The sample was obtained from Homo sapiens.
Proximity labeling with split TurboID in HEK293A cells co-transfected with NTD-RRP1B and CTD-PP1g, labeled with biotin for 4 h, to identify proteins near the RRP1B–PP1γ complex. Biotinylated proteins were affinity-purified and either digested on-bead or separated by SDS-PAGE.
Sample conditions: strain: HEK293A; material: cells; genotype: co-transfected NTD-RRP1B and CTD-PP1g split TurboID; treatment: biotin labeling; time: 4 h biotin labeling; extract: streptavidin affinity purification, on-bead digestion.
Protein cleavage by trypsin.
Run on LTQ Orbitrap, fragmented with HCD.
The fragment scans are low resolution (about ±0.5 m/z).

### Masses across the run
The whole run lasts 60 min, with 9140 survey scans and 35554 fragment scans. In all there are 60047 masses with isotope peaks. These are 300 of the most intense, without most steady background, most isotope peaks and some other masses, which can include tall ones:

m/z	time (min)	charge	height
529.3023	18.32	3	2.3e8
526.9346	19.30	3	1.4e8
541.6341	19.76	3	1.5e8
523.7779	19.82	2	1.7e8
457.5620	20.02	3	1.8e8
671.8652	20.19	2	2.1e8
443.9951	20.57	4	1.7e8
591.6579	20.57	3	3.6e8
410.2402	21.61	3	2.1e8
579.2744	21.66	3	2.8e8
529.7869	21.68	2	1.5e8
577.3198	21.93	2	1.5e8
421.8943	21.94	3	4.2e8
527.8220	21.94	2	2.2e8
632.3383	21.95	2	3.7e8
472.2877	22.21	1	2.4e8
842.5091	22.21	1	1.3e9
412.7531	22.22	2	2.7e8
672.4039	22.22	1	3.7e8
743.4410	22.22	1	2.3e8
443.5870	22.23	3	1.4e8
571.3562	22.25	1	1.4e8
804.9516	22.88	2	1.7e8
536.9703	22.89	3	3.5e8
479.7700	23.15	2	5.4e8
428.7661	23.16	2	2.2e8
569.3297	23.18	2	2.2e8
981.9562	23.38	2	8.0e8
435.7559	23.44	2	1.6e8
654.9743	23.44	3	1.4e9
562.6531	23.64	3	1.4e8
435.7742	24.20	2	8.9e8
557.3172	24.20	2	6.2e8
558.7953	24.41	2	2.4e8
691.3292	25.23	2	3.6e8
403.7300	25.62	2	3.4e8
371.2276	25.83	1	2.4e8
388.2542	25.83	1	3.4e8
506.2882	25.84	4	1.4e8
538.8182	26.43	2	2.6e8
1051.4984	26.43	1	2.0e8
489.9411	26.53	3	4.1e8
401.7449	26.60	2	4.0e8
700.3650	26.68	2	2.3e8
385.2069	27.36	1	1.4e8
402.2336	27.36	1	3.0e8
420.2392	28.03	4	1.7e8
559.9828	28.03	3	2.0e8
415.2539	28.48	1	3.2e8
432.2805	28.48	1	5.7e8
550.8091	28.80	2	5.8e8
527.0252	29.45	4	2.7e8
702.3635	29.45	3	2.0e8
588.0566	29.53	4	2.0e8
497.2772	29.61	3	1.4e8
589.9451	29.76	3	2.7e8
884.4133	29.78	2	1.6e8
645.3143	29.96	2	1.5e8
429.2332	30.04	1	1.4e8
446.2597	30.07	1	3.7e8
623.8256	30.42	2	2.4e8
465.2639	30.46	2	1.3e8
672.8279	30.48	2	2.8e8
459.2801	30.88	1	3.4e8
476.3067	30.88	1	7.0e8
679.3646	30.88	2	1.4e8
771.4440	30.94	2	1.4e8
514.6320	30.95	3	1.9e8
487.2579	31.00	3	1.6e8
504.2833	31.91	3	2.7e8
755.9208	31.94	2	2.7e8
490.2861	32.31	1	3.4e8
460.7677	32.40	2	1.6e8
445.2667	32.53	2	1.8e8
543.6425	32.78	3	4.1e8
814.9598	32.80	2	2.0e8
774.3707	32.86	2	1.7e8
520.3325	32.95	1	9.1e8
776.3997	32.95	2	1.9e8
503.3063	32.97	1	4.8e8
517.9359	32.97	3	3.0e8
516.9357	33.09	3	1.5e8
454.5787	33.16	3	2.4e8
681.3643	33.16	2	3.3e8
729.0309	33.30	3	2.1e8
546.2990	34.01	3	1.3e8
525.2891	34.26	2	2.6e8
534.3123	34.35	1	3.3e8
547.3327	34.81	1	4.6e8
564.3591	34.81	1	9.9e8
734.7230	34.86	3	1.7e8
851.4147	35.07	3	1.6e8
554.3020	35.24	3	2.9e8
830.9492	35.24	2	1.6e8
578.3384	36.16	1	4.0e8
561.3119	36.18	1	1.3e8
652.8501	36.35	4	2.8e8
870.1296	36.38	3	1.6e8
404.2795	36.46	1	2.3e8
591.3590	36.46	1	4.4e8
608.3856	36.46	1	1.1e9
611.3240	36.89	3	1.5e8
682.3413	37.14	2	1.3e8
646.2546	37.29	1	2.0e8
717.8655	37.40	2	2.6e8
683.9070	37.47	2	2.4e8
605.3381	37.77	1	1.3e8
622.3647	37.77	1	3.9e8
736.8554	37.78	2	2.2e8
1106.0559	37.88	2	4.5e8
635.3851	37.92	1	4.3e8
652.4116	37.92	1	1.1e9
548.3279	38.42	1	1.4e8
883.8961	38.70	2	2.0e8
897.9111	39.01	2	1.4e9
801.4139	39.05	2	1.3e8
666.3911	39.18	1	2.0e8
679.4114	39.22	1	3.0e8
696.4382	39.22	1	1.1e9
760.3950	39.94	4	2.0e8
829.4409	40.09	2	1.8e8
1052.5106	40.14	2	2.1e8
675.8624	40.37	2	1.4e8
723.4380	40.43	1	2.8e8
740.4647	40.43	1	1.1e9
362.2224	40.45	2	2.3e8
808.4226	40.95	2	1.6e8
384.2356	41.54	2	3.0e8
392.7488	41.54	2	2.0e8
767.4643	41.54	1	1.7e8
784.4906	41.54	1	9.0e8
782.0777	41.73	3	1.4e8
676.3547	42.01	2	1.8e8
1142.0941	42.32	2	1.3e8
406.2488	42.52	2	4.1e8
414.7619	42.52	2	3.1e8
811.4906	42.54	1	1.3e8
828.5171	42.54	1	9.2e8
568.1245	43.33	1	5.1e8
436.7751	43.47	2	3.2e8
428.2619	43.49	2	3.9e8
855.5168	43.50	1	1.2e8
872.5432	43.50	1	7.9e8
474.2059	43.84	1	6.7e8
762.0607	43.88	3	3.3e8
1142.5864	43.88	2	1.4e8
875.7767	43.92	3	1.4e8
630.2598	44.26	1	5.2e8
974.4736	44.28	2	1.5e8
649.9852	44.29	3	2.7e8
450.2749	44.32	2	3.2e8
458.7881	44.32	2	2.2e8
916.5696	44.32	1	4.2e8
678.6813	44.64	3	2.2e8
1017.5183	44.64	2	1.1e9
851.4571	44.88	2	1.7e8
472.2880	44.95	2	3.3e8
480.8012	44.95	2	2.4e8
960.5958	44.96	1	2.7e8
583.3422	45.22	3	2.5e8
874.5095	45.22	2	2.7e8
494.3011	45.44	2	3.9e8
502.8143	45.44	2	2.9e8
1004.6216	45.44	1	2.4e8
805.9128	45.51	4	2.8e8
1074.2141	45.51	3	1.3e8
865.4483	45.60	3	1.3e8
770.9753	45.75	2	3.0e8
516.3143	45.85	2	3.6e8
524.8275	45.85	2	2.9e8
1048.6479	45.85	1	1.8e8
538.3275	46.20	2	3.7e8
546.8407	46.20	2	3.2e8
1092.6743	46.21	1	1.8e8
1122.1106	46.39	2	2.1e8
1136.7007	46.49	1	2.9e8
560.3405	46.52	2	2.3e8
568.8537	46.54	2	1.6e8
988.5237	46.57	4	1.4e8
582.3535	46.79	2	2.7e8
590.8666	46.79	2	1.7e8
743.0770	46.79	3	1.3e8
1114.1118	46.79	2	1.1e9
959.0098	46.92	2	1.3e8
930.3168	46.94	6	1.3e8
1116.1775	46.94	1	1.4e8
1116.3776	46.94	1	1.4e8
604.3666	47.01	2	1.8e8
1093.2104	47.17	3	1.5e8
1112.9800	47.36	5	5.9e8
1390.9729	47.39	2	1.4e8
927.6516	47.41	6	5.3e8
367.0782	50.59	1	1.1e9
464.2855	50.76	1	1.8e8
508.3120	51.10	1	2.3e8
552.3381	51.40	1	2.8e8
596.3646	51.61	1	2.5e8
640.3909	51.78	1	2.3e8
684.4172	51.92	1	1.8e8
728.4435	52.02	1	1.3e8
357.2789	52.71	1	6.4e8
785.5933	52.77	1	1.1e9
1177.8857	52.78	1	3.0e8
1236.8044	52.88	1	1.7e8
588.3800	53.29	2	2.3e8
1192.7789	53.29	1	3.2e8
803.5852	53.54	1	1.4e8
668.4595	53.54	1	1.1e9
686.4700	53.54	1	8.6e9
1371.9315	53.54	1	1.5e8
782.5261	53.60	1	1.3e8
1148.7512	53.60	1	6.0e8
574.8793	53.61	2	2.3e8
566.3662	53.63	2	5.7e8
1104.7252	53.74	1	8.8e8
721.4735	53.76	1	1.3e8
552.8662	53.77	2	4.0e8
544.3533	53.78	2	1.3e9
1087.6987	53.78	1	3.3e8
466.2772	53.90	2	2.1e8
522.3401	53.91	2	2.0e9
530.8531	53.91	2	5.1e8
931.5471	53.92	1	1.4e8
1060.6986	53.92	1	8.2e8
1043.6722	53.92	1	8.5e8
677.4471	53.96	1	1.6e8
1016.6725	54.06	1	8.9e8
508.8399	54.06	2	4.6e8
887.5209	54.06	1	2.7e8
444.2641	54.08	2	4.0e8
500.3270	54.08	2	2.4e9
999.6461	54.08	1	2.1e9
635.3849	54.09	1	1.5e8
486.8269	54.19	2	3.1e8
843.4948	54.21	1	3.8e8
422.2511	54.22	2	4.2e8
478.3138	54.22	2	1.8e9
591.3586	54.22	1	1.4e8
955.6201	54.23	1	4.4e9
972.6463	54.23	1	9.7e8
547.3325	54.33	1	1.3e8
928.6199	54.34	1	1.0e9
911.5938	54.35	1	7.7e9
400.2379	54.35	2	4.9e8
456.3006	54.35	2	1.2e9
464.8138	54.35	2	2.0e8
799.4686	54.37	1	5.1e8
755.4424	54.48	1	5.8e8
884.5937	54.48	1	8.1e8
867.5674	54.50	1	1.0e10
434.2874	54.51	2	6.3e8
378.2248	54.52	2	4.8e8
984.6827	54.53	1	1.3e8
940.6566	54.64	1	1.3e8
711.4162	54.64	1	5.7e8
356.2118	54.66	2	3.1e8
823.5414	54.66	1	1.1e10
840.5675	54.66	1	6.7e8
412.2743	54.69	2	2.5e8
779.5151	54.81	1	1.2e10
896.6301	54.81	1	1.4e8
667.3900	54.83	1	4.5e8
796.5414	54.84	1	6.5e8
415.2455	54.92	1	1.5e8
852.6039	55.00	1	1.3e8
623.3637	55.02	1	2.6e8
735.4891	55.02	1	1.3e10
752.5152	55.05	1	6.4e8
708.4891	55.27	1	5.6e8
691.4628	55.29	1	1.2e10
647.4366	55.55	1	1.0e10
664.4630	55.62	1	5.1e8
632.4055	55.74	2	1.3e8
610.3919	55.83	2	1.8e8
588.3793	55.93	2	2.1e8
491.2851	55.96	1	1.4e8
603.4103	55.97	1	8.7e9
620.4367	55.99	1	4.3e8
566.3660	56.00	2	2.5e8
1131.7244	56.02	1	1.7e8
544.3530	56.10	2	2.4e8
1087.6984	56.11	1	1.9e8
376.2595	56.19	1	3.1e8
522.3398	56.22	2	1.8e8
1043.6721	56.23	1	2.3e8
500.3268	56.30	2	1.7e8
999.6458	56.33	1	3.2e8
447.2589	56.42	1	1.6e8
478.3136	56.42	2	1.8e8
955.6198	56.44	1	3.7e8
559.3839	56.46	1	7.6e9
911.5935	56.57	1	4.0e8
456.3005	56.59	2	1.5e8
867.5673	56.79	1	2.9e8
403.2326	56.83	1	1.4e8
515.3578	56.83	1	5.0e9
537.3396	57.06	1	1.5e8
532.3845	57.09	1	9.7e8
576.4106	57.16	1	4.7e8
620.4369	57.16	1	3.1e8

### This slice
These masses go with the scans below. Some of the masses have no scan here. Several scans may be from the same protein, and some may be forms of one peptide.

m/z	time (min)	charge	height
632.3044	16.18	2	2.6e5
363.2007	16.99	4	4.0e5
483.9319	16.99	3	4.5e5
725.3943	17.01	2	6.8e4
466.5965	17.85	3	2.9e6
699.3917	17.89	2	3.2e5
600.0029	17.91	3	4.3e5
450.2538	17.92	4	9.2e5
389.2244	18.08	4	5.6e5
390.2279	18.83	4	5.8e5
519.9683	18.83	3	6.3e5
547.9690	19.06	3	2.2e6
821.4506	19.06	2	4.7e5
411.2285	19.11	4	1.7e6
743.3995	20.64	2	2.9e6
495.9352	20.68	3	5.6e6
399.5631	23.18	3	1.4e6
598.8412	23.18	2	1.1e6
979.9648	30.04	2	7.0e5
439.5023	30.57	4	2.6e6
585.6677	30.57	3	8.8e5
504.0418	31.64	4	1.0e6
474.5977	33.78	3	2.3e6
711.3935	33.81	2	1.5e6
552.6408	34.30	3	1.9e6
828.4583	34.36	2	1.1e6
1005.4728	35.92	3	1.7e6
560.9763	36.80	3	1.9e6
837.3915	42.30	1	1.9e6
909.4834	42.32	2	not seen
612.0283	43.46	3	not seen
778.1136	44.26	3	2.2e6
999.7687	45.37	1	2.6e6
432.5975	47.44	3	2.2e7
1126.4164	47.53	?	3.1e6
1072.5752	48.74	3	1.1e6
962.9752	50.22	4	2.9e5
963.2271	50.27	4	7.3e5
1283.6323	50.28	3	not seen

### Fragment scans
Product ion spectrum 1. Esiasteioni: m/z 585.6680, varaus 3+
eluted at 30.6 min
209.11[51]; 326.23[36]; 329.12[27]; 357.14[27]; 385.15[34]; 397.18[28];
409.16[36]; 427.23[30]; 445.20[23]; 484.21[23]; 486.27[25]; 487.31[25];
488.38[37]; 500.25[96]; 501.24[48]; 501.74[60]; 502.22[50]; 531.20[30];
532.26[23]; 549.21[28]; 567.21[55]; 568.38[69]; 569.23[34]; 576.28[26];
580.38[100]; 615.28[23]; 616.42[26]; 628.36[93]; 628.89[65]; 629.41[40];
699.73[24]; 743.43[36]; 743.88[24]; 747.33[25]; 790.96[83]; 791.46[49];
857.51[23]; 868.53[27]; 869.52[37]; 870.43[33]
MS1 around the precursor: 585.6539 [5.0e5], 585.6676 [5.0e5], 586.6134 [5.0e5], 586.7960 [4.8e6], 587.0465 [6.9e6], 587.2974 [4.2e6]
Peaks accounted for:
- y4, 487.31
- y5, 616.42
- y7, 857.51
- y8++, 486.27
- y10++, 628.36
- y12++, 743.43
- b3, 385.15
- b4, 500.25
- b13++, 790.96
- a3, 357.14
Matches: {"IRDDERLLQEALKR": "99%"}
Protein: Surfeit locus protein 6 (SURF6, O75683)

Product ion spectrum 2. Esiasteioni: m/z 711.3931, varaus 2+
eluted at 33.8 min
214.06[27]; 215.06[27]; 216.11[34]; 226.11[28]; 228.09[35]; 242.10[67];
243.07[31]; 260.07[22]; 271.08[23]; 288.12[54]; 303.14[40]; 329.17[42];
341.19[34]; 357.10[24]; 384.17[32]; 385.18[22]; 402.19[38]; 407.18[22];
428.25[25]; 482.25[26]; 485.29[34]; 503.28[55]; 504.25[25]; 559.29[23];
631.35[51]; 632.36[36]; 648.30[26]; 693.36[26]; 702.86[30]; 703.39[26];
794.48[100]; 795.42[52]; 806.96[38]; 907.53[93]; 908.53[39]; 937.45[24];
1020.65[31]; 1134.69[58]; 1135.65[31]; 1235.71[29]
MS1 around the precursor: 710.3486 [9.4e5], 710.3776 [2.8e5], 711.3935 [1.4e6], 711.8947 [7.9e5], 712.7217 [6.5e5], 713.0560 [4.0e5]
Peaks accounted for:
- y3, 303.14
- y5, 503.28
- y6, 631.35
- y7, 794.48
- y8, 907.53
- y9, 1020.65
- y10, 1134.69
- y11, 1235.71
- b2, 288.12
- b3, 402.19
- y2-H2O, 228.09
- b2-NH3, 271.08
- b3-H2O, 384.17
- a2, 260.07
- parent-H2O++, 702.86
- y7 iso1, 795.42
- y8 iso1, 908.53
- y10 iso1, 1135.65
Matches: {"WTNLLYKAEGVK": "99%"}
Protein: Surfeit locus protein 6 (SURF6, O75683)

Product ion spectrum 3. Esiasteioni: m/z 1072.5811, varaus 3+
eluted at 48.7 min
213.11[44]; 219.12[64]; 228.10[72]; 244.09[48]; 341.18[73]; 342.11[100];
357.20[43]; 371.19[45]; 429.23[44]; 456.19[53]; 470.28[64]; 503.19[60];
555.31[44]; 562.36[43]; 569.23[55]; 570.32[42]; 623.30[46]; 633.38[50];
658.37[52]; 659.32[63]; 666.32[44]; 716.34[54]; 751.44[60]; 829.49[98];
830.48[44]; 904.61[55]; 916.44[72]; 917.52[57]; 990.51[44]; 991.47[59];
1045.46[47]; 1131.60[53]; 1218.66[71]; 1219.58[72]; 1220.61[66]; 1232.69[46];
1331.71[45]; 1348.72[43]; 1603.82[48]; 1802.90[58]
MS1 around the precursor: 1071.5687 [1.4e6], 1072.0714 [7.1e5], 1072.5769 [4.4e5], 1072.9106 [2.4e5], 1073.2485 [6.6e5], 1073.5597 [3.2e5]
Peaks accounted for:
- y5, 562.36
- y6, 633.38
- y8, 829.49
- y9, 916.44
- y11, 1131.60
- y12, 1218.66
- y13, 1331.71
- y13++, 666.32
- b6, 716.34
- b11++, 623.30
- b12++, 659.32
- a2, 219.12
- y8 iso1, 830.48
Matches: {"VFPDKEVMLDAALALAAEISSKSPVAVQSTK": "90%"}
Protein: Delta(3,5)-Delta(2,4)-dienoyl-CoA isomerase, mitochondrial (ECH1, Q13011)

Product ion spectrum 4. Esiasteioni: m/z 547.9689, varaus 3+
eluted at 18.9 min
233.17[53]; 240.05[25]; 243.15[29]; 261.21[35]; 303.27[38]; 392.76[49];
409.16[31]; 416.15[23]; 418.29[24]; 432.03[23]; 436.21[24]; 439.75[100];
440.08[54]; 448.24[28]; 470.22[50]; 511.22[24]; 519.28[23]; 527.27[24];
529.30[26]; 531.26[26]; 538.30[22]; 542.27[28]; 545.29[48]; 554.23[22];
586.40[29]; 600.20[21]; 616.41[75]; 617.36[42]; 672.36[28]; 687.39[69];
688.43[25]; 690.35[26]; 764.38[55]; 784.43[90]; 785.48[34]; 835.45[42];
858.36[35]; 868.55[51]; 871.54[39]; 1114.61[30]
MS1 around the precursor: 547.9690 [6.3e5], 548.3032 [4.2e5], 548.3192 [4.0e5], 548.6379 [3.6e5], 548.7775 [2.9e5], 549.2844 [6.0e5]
Peaks accounted for:
- y2, 303.27
- y4, 545.29
- y5, 616.41
- y6, 687.39
- y7, 784.43
- y7++, 392.76
- y8, 871.54
- y8++, 436.21
- b3, 243.15
- b6, 529.30
- b9, 858.36
- y4-H2O, 527.27
- b6-H2O, 511.22
- parent-H2O+++, 542.27
- y6 iso1, 688.43
- y7 iso1, 785.48
Matches: {"GQGSAKELSPAALEKR": "98%"}
Protein: Surfeit locus protein 6 (SURF6, O75683)

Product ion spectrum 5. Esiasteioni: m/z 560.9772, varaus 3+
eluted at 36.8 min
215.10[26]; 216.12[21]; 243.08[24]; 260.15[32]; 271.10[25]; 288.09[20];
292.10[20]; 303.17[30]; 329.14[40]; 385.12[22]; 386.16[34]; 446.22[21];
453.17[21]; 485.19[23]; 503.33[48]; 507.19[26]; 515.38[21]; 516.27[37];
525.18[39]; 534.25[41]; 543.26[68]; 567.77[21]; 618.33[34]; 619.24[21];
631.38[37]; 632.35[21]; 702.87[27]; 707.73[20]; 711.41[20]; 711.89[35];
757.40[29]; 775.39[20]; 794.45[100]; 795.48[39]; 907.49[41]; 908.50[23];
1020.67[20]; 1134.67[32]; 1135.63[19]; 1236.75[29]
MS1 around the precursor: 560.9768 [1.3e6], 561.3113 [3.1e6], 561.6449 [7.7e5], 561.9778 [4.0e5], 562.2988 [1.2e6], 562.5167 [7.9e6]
Compared with scan 2, the neutral mass is about 259.14 Da heavier. The peaks in common include scan 2's y3, y5, y6, y7, y8, y9 and y10.
Peaks accounted for:
- y3, 303.17
- y5, 503.33
- y6, 631.38
- y7, 794.45
- y8, 907.49
- y9, 1020.67
- y10, 1134.67
- y10++, 567.77
- y11++, 618.33
- y12++, 711.89
- y13++, 775.39
- b2, 260.15
- b3, 446.22
- y5-H2O, 485.19
- b2-NH3, 243.08
- b6-NH3, 757.40
- y12-NH3++ or y12-H2O++, 702.87
- y7 iso1, 795.48
- y8 iso1, 908.50
- y10 iso1, 1135.63
Matches: {"MKWTNLLYKAEGVK": "99%"}
Protein: Surfeit locus protein 6 (SURF6, O75683)

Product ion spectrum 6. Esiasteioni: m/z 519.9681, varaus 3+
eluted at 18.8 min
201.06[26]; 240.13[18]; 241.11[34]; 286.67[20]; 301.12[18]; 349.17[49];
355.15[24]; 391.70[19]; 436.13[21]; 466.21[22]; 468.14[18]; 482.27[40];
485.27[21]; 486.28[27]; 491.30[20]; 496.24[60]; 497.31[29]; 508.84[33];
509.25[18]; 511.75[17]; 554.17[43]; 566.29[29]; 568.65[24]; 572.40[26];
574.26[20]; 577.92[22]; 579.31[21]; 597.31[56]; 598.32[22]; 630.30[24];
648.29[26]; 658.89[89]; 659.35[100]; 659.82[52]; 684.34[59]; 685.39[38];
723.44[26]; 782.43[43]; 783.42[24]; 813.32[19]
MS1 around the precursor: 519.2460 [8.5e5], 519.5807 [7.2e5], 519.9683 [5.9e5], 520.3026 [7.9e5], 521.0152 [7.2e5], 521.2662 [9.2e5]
Peaks accounted for:
- y4, 572.40
- y4++, 286.67
- y8++, 508.84
- y9++, 566.29
- y10++, 630.30
- y11++, 659.35
- y12+++, 482.27
- b8++, 436.13
Matches: {"LKGKDMVVDIQRR": "99%"}
Protein: Nuclear migration protein nudC (NUDC, Q9Y266)

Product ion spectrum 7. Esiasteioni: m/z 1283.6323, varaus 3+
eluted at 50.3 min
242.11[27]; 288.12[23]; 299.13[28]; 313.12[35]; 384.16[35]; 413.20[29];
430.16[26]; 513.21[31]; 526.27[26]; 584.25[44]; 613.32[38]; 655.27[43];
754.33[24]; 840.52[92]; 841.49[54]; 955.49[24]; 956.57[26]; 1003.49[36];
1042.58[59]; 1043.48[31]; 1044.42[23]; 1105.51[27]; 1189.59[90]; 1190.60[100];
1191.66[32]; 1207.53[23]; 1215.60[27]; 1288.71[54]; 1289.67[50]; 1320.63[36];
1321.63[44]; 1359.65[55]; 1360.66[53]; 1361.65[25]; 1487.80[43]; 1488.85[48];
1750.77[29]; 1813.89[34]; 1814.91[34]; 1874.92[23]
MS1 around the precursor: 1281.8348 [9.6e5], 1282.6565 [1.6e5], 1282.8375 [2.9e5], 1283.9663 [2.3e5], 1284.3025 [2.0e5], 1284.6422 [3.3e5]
Peaks accounted for:
- y3, 413.20
- y4, 526.27
- y5, 613.32
- y8, 840.52
- y9, 955.49
- y10, 1042.58
- y11, 1189.59
- y12, 1288.71
- y13, 1359.65
- y14, 1487.80
- b3, 288.12
- b9, 1003.49
- b11, 1207.53
- b12, 1320.63
- y25++ or b25-H2O++, 1321.63
- y8 iso1, 841.49
- y10 iso1, 1043.48
- y12 iso1, 1289.67
- y13 iso1, 1360.66
- y14 iso1, 1488.85
Matches: {"SAEDELAMRGFLQEGDLISAEVQAVFSDGAVSLHTR": "90%"}
Protein: Exosome complex component RRP4 (EXOSC2, Q13868)

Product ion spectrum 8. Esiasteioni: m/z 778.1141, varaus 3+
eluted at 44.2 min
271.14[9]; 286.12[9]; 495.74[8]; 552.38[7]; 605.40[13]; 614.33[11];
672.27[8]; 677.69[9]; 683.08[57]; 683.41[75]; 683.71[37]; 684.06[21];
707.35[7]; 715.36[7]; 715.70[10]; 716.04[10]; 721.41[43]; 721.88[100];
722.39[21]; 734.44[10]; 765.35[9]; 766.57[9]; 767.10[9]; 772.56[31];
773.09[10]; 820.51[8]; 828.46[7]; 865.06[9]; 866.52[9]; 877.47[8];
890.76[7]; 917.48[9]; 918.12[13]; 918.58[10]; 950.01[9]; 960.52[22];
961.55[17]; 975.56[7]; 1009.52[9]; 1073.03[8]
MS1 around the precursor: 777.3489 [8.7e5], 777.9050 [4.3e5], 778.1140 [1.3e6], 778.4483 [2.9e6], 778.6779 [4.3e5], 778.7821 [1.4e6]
Peaks accounted for:
- y5, 605.40
- y6, 734.44
- y8, 960.52
- y11++, 672.27
- y14++, 820.51
- y16++, 917.48
- y18+++, 683.41
- y19+++, 721.88
- b3, 286.12
- b9, 877.47
- b10++, 495.74
- b11++, 552.38
- b18++, 950.01
- y2-NH3, 271.14
- parent-H2O+++, 772.56
- y8 iso1, 961.55
Matches: {"GLN[Deamidated]GRGHALLILRPEELGFLR": "80%", "anything else": "20%"}
Protein: ATP-dependent RNA helicase DDX18 (DDX18, Q9NVP1), if the peptide is right

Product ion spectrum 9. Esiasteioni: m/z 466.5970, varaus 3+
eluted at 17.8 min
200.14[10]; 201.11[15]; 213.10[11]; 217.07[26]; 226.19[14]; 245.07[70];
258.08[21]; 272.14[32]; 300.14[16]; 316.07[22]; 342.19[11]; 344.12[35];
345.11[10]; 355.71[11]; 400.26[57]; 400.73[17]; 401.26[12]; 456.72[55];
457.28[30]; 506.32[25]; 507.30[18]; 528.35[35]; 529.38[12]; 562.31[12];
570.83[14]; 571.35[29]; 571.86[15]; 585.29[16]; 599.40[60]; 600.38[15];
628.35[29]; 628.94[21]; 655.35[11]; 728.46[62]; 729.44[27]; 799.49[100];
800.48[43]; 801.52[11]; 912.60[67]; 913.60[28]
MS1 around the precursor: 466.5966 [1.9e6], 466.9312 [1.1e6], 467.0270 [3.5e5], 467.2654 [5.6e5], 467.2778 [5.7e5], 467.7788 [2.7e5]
Peaks accounted for:
- y2, 272.14
- y4, 528.35
- y5, 599.40
- y6, 728.46
- y7, 799.49
- y8, 912.60
- y8++, 456.72
- y9++, 506.32
- y10++, 570.83
- y11++, 628.35
- b3, 258.08
- y6-H2O++, 355.71
- b6++ or y5++, 300.14
- y4 iso1, 529.38
- y5 iso1, 600.38
- y6 iso1, 729.44
- y7 iso1, 800.48
- y8 iso1, 913.60
Matches: {"AADEVLAEAKKPR": "99%"}
Protein: Parafibromin (CDC73, Q6P1J9)

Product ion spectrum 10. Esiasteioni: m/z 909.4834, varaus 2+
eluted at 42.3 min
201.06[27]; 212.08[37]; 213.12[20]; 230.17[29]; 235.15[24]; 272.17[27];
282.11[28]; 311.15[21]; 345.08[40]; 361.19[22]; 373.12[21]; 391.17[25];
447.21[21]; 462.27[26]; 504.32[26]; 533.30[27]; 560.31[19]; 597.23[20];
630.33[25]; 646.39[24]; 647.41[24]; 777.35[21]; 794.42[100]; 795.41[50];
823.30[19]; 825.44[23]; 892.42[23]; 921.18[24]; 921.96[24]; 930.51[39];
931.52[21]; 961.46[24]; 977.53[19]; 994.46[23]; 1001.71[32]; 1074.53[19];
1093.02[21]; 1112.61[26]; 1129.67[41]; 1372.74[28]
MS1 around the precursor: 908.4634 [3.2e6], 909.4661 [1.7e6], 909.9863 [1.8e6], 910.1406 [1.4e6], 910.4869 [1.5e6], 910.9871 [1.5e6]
Peaks accounted for: -
Matches: none found

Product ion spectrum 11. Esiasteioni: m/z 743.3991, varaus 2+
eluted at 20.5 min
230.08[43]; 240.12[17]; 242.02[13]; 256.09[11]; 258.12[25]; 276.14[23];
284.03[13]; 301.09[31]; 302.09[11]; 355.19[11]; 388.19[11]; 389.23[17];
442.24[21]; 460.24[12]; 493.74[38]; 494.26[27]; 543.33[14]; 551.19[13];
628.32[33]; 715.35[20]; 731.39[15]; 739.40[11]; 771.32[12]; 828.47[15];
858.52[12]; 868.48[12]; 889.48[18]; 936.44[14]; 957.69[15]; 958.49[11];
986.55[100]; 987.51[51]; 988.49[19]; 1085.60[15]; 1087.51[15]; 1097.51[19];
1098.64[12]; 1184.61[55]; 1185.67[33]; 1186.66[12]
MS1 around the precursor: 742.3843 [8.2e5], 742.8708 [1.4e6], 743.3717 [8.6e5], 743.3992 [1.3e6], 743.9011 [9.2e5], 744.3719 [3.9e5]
Relative to scan 4, the neutral mass is about 156.10 Da lighter. Shared peaks include scan 4's b9. Shifted by that mass: that scan's y4 to 389.23 (y3 here), y5 to 460.24 (y4 here), y7 to 628.32 (y6 here), y8 to 715.35 (y7 here).
Peaks accounted for:
- y2, 276.14
- y3, 389.23
- y4, 460.24
- y6, 628.32
- y7, 715.35
- y8, 828.47
- y10, 1085.60
- y10++, 543.33
- b8, 771.32
- b9, 858.52
- b12, 1097.51
- y2-H2O, 258.12
- y4-H2O, 442.24
- b12 iso1, 1098.64
Matches: {"GQGSAKELSPAALEK": "99%"}
Protein: Surfeit locus protein 6 (SURF6, O75683)

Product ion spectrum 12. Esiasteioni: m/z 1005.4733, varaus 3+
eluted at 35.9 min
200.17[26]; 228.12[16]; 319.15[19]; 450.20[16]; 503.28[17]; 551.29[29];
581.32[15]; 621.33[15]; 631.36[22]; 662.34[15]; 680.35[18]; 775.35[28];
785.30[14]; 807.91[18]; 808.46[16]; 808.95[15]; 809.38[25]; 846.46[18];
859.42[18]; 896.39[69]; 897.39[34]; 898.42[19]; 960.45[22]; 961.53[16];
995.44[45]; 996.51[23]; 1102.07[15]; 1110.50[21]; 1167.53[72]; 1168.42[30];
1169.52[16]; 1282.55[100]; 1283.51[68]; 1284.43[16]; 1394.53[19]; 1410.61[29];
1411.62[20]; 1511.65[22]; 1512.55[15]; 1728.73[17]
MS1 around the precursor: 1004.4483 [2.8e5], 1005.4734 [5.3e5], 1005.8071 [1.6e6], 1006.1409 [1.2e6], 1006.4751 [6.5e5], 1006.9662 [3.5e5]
Peaks accounted for:
- y3, 319.15
- y4, 450.20
- y5, 551.29
- y6, 680.35
- y7, 809.38
- y8, 896.39
- y9, 995.44
- y10, 1110.50
- y11, 1167.53
- y12, 1282.55
- y13, 1410.61
- y14, 1511.65
- y26++, 1394.53
- b2, 228.12
- b4, 503.28
- b5, 631.36
- b8, 846.46
- b9, 960.45
- y6-H2O, 662.34
- a2, 200.17
- y8 iso1, 897.39
- b9 iso1, 961.53
- y9 iso1, 996.51
- y11 iso1, 1168.42
- y12 iso1, 1283.51
- y13 iso1, 1411.62
- y14 iso1, 1512.55
Matches: {"NLKFQGASNLTLSETQN[Deamidated]GDVSEETMGSR": "98%"}
Protein: ATP-dependent RNA helicase DDX18 (DDX18, Q9NVP1)

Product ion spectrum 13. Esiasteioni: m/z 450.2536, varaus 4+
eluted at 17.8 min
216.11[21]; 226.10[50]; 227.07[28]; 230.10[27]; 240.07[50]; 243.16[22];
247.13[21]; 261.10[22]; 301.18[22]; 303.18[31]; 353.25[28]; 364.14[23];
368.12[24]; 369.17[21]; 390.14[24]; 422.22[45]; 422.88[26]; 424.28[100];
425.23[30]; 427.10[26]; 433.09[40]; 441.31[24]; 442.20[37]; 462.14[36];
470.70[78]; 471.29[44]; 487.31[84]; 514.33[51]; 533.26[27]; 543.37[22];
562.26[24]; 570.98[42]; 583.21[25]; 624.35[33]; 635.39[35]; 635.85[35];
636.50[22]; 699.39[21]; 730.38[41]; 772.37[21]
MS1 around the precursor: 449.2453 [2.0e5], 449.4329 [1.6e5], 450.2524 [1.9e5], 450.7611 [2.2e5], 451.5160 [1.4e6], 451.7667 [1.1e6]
Compared with scan 4, this peptide measures about 156.10 Da heavier. The peaks in common include that scan's b3. Moved by the same mass, divided by the ion's charge: that scan's y5 to 772.37 (y6 here), y7++ to 470.70 (y8++ here).
Peaks accounted for:
- y6, 772.37
- y8++, 470.70
- y10++, 570.98
- y11++, 635.39
- y11+++, 424.28
- y12++, 699.39
- b3, 243.16
- y3-H2O, 441.31
Matches: {"GQGSAKELSPAALEKRR": "99%"}
Protein: Surfeit locus protein 6 (SURF6, O75683)

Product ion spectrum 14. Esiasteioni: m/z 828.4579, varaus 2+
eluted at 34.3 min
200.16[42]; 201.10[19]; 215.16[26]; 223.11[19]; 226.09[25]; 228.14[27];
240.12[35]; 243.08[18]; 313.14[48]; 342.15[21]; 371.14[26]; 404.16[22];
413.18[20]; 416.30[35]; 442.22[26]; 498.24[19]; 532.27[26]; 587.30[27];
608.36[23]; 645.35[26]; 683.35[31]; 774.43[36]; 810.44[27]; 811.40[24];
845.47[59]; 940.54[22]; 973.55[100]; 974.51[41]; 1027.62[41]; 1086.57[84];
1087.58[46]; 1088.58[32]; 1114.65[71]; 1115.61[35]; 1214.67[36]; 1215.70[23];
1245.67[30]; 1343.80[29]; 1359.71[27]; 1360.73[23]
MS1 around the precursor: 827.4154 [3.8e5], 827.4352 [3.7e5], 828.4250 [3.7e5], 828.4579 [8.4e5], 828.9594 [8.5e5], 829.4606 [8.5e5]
Peaks accounted for:
- y5, 532.27
- y6, 645.35
- y7, 774.43
- y8, 845.47
- y9, 973.55
- y10, 1086.57
- y11, 1214.67
- y12, 1343.80
- b2, 200.16
- b3, 313.14
- b4, 442.22
- b6, 683.35
- y2-H2O, 228.14
- y9 iso1, 974.51
- y10 iso1, 1087.58
- y11 iso1, 1215.70
Matches: {"AQLEKLQAEISQAAR": "99%"}
Protein: U4/U6 small nuclear ribonucleoprotein Prp3 (PRPF3, O43395)

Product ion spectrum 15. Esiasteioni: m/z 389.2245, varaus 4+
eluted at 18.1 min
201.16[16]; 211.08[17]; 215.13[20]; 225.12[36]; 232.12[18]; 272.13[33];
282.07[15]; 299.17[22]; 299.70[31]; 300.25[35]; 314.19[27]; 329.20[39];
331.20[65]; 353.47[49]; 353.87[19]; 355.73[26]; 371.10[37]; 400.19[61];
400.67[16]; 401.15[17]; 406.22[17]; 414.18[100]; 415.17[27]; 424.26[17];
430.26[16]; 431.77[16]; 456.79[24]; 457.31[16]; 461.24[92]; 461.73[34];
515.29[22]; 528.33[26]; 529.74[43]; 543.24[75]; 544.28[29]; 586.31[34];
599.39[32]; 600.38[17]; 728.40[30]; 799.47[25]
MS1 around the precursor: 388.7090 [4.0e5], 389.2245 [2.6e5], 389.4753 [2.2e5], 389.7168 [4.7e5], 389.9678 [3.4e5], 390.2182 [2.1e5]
Relative to scan 9, the neutral mass is about 156.10 Da heavier. Shared peaks include that scan's y2, y4, y5, y6, y7 and y8++. Shifted by that mass: scan 9's b3 to 414.18 (b4 here).
Peaks accounted for:
- y2, 272.13
- y4, 528.33
- y5, 599.39
- y5++, 300.25
- y6, 728.40
- y7, 799.47
- y7++, 400.67
- y8++, 456.79
- b3, 299.17
- b4, 414.18
- b5, 543.24
- b2-NH3, 211.08
- b3-NH3, 282.07
- b4 iso1, 415.17
- b5 iso1, 544.28
- y5 iso1, 600.38
Matches: {"RAADEVLAEAKKPR": "99%"}
Protein: Parafibromin (CDC73, Q6P1J9)

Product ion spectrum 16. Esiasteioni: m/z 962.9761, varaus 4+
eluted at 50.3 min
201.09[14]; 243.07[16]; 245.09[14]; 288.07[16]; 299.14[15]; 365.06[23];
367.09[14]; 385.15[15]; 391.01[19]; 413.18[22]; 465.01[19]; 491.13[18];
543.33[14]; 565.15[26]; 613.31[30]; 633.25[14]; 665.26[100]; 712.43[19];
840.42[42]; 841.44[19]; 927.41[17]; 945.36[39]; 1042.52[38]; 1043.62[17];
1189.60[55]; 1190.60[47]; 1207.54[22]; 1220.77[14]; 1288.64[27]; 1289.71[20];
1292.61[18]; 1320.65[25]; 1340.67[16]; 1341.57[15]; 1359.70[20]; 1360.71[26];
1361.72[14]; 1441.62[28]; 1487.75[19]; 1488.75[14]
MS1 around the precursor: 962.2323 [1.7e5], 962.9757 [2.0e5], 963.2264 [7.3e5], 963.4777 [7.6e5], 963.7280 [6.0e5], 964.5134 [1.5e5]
Same neutral mass as scan 7, at another charge and at about the same time. The peaks in common include scan 7's y3, y5, y8, y10, y11, y12, y13 and y14.
Peaks accounted for:
- y3, 413.18
- y5, 613.31
- y6, 712.43
- y8, 840.42
- y10, 1042.52
- y11, 1189.60
- y12, 1288.64
- y13, 1359.70
- y14, 1487.75
- b3, 288.07
- b11, 1207.54
- b12, 1320.65
- b4-H2O, 385.15
- a12, 1292.61
- y8 iso1, 841.44
- y10 iso1, 1043.62
- y11 iso1, 1190.60
- y12 iso1, 1289.71
- y14 iso1, 1488.75
Matches: {"SAEDELAMRGFLQEGDLISAEVQAVFSDGAVSLHTR": "90%"}
Protein: Exosome complex component RRP4 (EXOSC2, Q13868)

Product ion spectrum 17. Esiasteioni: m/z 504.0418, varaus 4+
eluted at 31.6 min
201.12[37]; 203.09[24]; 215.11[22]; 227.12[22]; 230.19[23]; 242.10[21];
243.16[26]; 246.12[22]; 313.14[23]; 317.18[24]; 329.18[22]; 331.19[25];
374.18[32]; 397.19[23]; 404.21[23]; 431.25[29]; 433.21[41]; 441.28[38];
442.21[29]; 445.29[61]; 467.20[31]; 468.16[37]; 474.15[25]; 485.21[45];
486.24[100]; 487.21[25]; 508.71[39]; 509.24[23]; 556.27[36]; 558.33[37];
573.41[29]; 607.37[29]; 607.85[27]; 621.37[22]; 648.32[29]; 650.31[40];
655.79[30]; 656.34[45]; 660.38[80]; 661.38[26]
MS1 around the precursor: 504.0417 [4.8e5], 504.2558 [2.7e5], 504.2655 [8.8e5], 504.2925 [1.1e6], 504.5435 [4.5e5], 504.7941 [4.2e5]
Peaks accounted for:
- y3, 374.18
- y4, 445.29
- y5, 573.41
- y6, 660.38
- y11++, 607.85
- b2, 230.19
- b4++, 215.11
- b10++, 556.27
- y6 iso1, 661.38
Matches: {"TKAQLEKLQAEISQAARK": "99%"}
Protein: U4/U6 small nuclear ribonucleoprotein Prp3 (PRPF3, O43395)

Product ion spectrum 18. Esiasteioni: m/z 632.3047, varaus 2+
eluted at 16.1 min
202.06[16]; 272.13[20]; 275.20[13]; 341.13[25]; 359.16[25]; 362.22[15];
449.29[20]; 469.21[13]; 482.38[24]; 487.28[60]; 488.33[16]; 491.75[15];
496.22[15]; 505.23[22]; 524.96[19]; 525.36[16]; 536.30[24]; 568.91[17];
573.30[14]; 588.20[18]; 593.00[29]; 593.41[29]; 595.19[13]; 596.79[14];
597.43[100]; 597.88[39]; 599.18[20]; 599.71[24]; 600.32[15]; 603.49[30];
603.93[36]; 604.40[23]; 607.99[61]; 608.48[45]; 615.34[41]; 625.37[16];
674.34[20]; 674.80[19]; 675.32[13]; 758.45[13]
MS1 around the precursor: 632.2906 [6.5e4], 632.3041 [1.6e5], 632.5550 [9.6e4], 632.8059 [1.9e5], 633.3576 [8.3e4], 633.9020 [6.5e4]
Peaks accounted for: -
Matches: no peptide assigned

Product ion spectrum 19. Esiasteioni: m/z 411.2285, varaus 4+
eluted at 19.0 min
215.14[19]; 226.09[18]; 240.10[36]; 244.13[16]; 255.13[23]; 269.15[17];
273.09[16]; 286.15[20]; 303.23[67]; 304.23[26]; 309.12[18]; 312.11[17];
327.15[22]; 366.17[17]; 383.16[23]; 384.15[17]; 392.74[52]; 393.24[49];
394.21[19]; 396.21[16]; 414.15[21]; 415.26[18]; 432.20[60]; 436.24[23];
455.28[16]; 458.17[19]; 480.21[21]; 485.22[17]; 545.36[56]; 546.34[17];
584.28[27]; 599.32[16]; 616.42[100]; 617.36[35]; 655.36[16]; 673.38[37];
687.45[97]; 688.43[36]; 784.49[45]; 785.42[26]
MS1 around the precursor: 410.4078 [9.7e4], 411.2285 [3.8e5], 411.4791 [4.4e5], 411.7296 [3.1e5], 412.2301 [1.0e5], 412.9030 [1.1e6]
The same neutral mass as scan 4, in a different charge state and at about the same time. The peaks in common include scan 4's y2, y4, y5, y6, y7, y7++ and y8++.
Peaks accounted for:
- y2, 303.23
- y3, 432.20
- y4, 545.36
- y5, 616.42
- y6, 687.45
- y7, 784.49
- y7++, 392.74
- y8++, 436.24
- b3-NH3, 226.09
- b4-H2O, 312.11
- b5-H2O, 383.16
- a3, 215.14
- y4 iso1, 546.34
- y5 iso1, 617.36
- y6 iso1, 688.43
- y7 iso1, 785.42
Matches: {"GQGSAKELSPAALEKR": "99%"}
Protein: Surfeit locus protein 6 (SURF6, O75683)

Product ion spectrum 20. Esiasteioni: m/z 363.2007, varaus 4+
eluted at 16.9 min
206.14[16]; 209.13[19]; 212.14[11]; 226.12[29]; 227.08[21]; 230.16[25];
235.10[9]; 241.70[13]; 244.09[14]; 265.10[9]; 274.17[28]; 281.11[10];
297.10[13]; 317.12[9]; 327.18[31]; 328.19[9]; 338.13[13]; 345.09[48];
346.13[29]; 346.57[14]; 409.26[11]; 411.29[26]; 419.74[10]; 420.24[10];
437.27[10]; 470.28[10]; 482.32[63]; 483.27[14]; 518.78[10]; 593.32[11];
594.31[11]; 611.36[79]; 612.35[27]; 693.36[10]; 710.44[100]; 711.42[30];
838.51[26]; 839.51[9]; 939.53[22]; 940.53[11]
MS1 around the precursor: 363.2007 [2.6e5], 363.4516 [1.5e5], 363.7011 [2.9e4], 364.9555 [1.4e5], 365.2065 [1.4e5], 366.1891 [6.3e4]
Peaks accounted for:
- y2, 274.17
- y3, 411.29
- y3++, 206.14
- y4, 482.32
- y4++, 241.70
- y5, 611.36
- y6, 710.44
- y7, 838.51
- y7++, 419.74
- y8, 939.53
- y8++, 470.28
- y9++, 518.78
- y5-H2O, 593.32
- y6-NH3, 693.36
- b3-H2O, 281.11
- y5-NH3 or b6-H2O, 594.31
- y4 iso1, 483.27
- y6 iso1, 711.42
- y8 iso1, 940.53
Matches: {"AVQDPTKVEAHVR": "99%"}
Protein: U4/U6 small nuclear ribonucleoprotein Prp3 (PRPF3, O43395)

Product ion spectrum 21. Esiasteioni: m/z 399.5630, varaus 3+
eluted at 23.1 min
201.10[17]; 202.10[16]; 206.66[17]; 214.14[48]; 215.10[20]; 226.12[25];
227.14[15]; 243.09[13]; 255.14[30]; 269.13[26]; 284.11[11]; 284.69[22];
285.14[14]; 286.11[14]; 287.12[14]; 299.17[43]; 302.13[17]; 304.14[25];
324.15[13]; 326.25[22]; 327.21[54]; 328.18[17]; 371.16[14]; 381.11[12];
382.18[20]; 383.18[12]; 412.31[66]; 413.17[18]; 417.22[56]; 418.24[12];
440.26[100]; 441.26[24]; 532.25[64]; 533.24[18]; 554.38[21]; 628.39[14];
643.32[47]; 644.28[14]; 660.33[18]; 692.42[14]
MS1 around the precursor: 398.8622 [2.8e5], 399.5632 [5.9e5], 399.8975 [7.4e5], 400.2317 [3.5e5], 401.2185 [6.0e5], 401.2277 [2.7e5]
Peaks accounted for:
- y2, 304.14
- y3, 417.22
- y4, 532.25
- y5, 660.33
- b2, 214.14
- b3, 327.21
- b4, 440.26
- b5++, 269.13
- a3, 299.17
- a4, 412.31
- y3 iso1, 418.24
- b4 iso1, 441.26
- y4 iso1, 533.24
Matches: {"GRILPQDLER": "99%"}
Protein: Surfeit locus protein 6 (SURF6, O75683)

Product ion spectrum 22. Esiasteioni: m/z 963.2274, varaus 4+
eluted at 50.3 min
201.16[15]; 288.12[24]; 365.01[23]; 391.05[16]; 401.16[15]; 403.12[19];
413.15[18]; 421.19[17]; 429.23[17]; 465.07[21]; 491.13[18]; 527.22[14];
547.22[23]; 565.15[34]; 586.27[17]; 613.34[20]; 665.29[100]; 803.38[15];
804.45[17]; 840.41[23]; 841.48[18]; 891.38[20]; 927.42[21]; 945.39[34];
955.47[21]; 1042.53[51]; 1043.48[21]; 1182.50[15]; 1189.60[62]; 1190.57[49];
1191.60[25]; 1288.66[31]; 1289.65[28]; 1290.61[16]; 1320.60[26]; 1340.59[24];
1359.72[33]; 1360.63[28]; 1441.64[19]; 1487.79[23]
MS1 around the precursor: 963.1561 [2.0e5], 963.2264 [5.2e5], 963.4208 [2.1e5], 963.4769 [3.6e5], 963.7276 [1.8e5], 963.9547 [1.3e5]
Peaks accounted for:
- y3, 413.15
- y5, 613.34
- y8, 840.41
- y8++, 421.19
- y9, 955.47
- y10, 1042.53
- y11, 1189.60
- y12, 1288.66
- y13, 1359.72
- y14, 1487.79
- b3, 288.12
- b4, 403.12
- b12, 1320.60
- y11 iso1, 1190.57
- y12 iso1, 1289.65
- y13 iso1, 1360.63
Matches: {"SAEDELAMRGFLQEGDLISAEVQAVFSDGAVSLHTR isolated at M+1": "90%"}
Protein: Exosome complex component RRP4 (EXOSC2, Q13868)

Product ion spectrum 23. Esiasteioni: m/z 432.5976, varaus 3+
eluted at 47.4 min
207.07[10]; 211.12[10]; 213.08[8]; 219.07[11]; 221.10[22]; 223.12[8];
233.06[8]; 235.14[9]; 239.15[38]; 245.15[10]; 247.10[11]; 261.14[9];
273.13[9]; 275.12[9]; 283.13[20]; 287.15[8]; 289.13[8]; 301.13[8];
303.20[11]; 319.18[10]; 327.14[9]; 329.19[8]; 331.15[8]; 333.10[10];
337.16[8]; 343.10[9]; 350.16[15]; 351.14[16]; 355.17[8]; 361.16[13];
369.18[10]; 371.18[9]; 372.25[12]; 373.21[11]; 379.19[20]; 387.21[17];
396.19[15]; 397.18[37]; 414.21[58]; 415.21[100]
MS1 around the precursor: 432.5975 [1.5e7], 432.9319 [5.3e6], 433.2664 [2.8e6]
Peaks accounted for: -
Matches: not identified

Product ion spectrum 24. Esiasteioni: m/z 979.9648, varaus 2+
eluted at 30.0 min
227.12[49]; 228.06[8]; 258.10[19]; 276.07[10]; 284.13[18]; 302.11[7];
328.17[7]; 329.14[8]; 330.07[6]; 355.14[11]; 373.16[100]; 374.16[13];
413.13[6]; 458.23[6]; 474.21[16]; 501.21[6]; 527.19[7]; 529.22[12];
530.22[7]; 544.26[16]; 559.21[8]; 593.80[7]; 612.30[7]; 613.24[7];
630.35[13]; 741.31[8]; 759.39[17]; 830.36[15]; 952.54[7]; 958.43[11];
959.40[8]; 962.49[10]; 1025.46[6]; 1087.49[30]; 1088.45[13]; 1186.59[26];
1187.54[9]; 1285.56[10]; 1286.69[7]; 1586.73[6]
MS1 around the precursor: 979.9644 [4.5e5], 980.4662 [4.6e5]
Peaks accounted for:
- y3, 276.07
- y4, 373.16
- y5, 474.21
- b3, 329.14
- b4, 458.23
- b5, 529.22
- b6, 630.35
- b7, 759.39
- b8, 830.36
- b9, 958.43
- b10, 1087.49
- b10++, 544.26
- b11, 1186.59
- b11++, 593.80
- b12, 1285.56
- b15, 1586.73
- y3-H2O, 258.10
- y4-H2O, 355.14
- y6-H2O, 527.19
- b6-H2O, 612.30
- b6-NH3, 613.24
- b7-H2O, 741.31
- a5, 501.21
- y4 iso1, 374.16
- b9 iso1, 959.40
- b10 iso1, 1088.45
- b11 iso1, 1187.54
- b12 iso1, 1286.69
Matches: {"KAEEATEAQEVVEATPEGA": "99%"}
Protein: Surfeit locus protein 6 (SURF6, O75683)

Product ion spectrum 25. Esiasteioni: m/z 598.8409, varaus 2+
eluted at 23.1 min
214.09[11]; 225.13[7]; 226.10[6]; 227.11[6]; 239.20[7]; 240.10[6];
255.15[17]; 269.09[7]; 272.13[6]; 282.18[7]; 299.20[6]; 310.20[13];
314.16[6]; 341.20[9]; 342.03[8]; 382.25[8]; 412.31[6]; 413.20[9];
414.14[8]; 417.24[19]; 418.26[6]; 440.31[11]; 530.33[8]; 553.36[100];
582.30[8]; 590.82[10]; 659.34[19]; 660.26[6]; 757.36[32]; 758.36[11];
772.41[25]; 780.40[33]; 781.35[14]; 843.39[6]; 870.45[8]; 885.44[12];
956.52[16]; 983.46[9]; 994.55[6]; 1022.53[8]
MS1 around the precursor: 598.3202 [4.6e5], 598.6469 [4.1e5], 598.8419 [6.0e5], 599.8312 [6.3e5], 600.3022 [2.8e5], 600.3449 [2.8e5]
Same neutral mass as scan 21, in a different charge state and at about the same time. Shared peaks include that scan's b2, b4 and y3.
Peaks accounted for:
- y3, 417.24
- y6, 757.36
- y7, 870.45
- y8, 983.46
- b2, 214.09
- b4, 440.31
- b7, 780.40
- b9, 1022.53
- b3-NH3, 310.20
- a3, 299.20
- a4, 412.31
- a9, 994.55
- parent-NH3++, 590.82
- y3 iso1, 418.26
- y6 iso1, 758.36
- b7 iso1, 781.35
Matches: {"GRILPQDLER": "99%"}
Protein: Surfeit locus protein 6 (SURF6, O75683)

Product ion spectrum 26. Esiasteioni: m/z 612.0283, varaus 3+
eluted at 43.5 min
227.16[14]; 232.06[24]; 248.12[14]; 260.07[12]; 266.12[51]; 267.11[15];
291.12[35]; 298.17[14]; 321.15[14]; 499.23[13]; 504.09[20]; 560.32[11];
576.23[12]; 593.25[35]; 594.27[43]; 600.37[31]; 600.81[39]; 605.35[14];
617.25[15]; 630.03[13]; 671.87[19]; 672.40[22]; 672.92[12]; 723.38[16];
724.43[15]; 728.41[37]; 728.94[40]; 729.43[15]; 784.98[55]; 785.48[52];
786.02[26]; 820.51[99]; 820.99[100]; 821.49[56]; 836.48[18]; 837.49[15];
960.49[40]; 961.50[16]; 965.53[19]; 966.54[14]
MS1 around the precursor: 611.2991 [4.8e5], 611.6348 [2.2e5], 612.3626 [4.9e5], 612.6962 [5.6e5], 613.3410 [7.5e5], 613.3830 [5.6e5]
Peaks accounted for:
- y8, 960.49
- y12++, 728.94
- y13++, 784.98
- y14++, 820.99
- y15+++, 593.25
- b3, 266.12
- b3-H2O, 248.12
- y5 or b6, 605.35
- y11++ or b12++, 671.87
- y8 iso1, 961.50
Matches: {"GHALLILRPEELGFLR": "90%"}
Protein: ATP-dependent RNA helicase DDX18 (DDX18, Q9NVP1)

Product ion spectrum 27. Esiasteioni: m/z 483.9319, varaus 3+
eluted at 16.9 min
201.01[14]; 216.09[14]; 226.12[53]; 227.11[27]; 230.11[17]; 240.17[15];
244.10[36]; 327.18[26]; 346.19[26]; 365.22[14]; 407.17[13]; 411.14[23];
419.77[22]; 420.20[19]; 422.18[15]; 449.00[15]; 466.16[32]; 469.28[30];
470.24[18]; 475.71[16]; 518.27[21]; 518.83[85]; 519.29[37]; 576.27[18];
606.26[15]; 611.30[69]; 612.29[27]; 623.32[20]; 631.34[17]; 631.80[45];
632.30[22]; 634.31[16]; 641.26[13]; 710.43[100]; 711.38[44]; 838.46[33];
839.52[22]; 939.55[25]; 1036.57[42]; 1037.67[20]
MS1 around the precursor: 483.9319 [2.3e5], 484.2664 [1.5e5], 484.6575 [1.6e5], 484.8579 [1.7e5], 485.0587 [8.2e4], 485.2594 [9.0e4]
The same neutral mass as scan 20, in a different charge state and at about the same time. Recurring here: that scan's y3, y5, y6, y7, y7++, y8 and y9++.
Peaks accounted for:
- y3, 411.14
- y5, 611.30
- y6, 710.43
- y7, 838.46
- y7++, 419.77
- y8, 939.55
- y9, 1036.57
- y9++, 518.83
- y10++, 576.27
- y11-H2O++, 631.34
- b9-H2O++, 475.71
- y6 iso1, 711.38
- y9 iso1, 1037.67
Matches: {"AVQDPTKVEAHVR": "99%"}
Protein: U4/U6 small nuclear ribonucleoprotein Prp3 (PRPF3, O43395)

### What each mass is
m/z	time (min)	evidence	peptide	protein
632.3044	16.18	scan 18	no label	-
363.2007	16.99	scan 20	AVQDPTKVEAHVR	PRPF3
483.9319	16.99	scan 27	AVQDPTKVEAHVR	PRPF3
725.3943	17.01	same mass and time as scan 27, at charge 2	AVQDPTKVEAHVR	PRPF3
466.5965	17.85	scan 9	AADEVLAEAKKPR	CDC73
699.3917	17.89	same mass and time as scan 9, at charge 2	AADEVLAEAKKPR	CDC73
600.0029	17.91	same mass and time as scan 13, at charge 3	GQGSAKELSPAALEKRR	SURF6
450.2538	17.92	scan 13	GQGSAKELSPAALEKRR	SURF6
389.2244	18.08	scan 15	RAADEVLAEAKKPR	CDC73
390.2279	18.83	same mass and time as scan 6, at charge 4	LKGKDMVVDIQRR	NUDC
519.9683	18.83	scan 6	LKGKDMVVDIQRR	NUDC
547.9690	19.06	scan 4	GQGSAKELSPAALEKR	SURF6
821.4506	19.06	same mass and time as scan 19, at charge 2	GQGSAKELSPAALEKR	SURF6
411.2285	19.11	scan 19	GQGSAKELSPAALEKR	SURF6
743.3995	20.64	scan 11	GQGSAKELSPAALEK	SURF6
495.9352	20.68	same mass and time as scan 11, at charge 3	GQGSAKELSPAALEK	SURF6
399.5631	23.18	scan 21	GRILPQDLER	SURF6
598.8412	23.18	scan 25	GRILPQDLER	SURF6
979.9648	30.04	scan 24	KAEEATEAQEVVEATPEGA	SURF6
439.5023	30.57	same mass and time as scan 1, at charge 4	IRDDERLLQEALKR	SURF6
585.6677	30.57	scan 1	IRDDERLLQEALKR	SURF6
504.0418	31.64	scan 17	TKAQLEKLQAEISQAARK	PRPF3
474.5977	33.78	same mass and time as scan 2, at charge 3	WTNLLYKAEGVK	SURF6
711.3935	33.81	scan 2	WTNLLYKAEGVK	SURF6
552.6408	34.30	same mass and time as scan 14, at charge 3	AQLEKLQAEISQAAR	PRPF3
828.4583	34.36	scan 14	AQLEKLQAEISQAAR	PRPF3
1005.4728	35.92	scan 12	NLKFQGASNLTLSETQN[Deamidated]GDVSEETMGSR	DDX18
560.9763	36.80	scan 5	MKWTNLLYKAEGVK	SURF6
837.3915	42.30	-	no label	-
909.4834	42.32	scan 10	no label	-
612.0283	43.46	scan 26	GHALLILRPEELGFLR	DDX18
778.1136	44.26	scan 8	GLN[Deamidated]GRGHALLILRPEELGFLR (uncertain)	DDX18, if the peptide is right
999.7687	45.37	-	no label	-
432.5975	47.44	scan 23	likely an ethoxylated polymer, one of a series 44.026 Da apart in neutral mass	-
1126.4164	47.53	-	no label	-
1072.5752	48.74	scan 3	VFPDKEVMLDAALALAAEISSKSPVAVQSTK	ECH1
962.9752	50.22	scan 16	SAEDELAMRGFLQEGDLISAEVQAVFSDGAVSLHTR	EXOSC2
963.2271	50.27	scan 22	SAEDELAMRGFLQEGDLISAEVQAVFSDGAVSLHTR isolated at M+1	EXOSC2
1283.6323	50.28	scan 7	SAEDELAMRGFLQEGDLISAEVQAVFSDGAVSLHTR	EXOSC2

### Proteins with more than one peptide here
- Scans 1, 2, 4, 5, 11, 13, 19, 21, 24 and 25: 8 peptides of Surfeit locus protein 6 (SURF6, O75683). These scans cover residues 130-146, 170-188, 268-295 and 348-357 of its 361 residues.
- Scans 9 and 15: 2 peptides of Parafibromin (CDC73, Q6P1J9). These scans cover residues 126-139 of its 531 residues.
- Scans 12 and 26: 2 peptides of ATP-dependent RNA helicase DDX18 (DDX18, Q9NVP1). These scans cover residues 24-51 and 524-539 of its 670 residues. Scan 8 may belong here too.
- Scans 14, 17, 20 and 27: 3 peptides of U4/U6 small nuclear ribonucleoprotein Prp3 (PRPF3, O43395). These scans cover residues 344-361 and 489-501 of its 683 residues.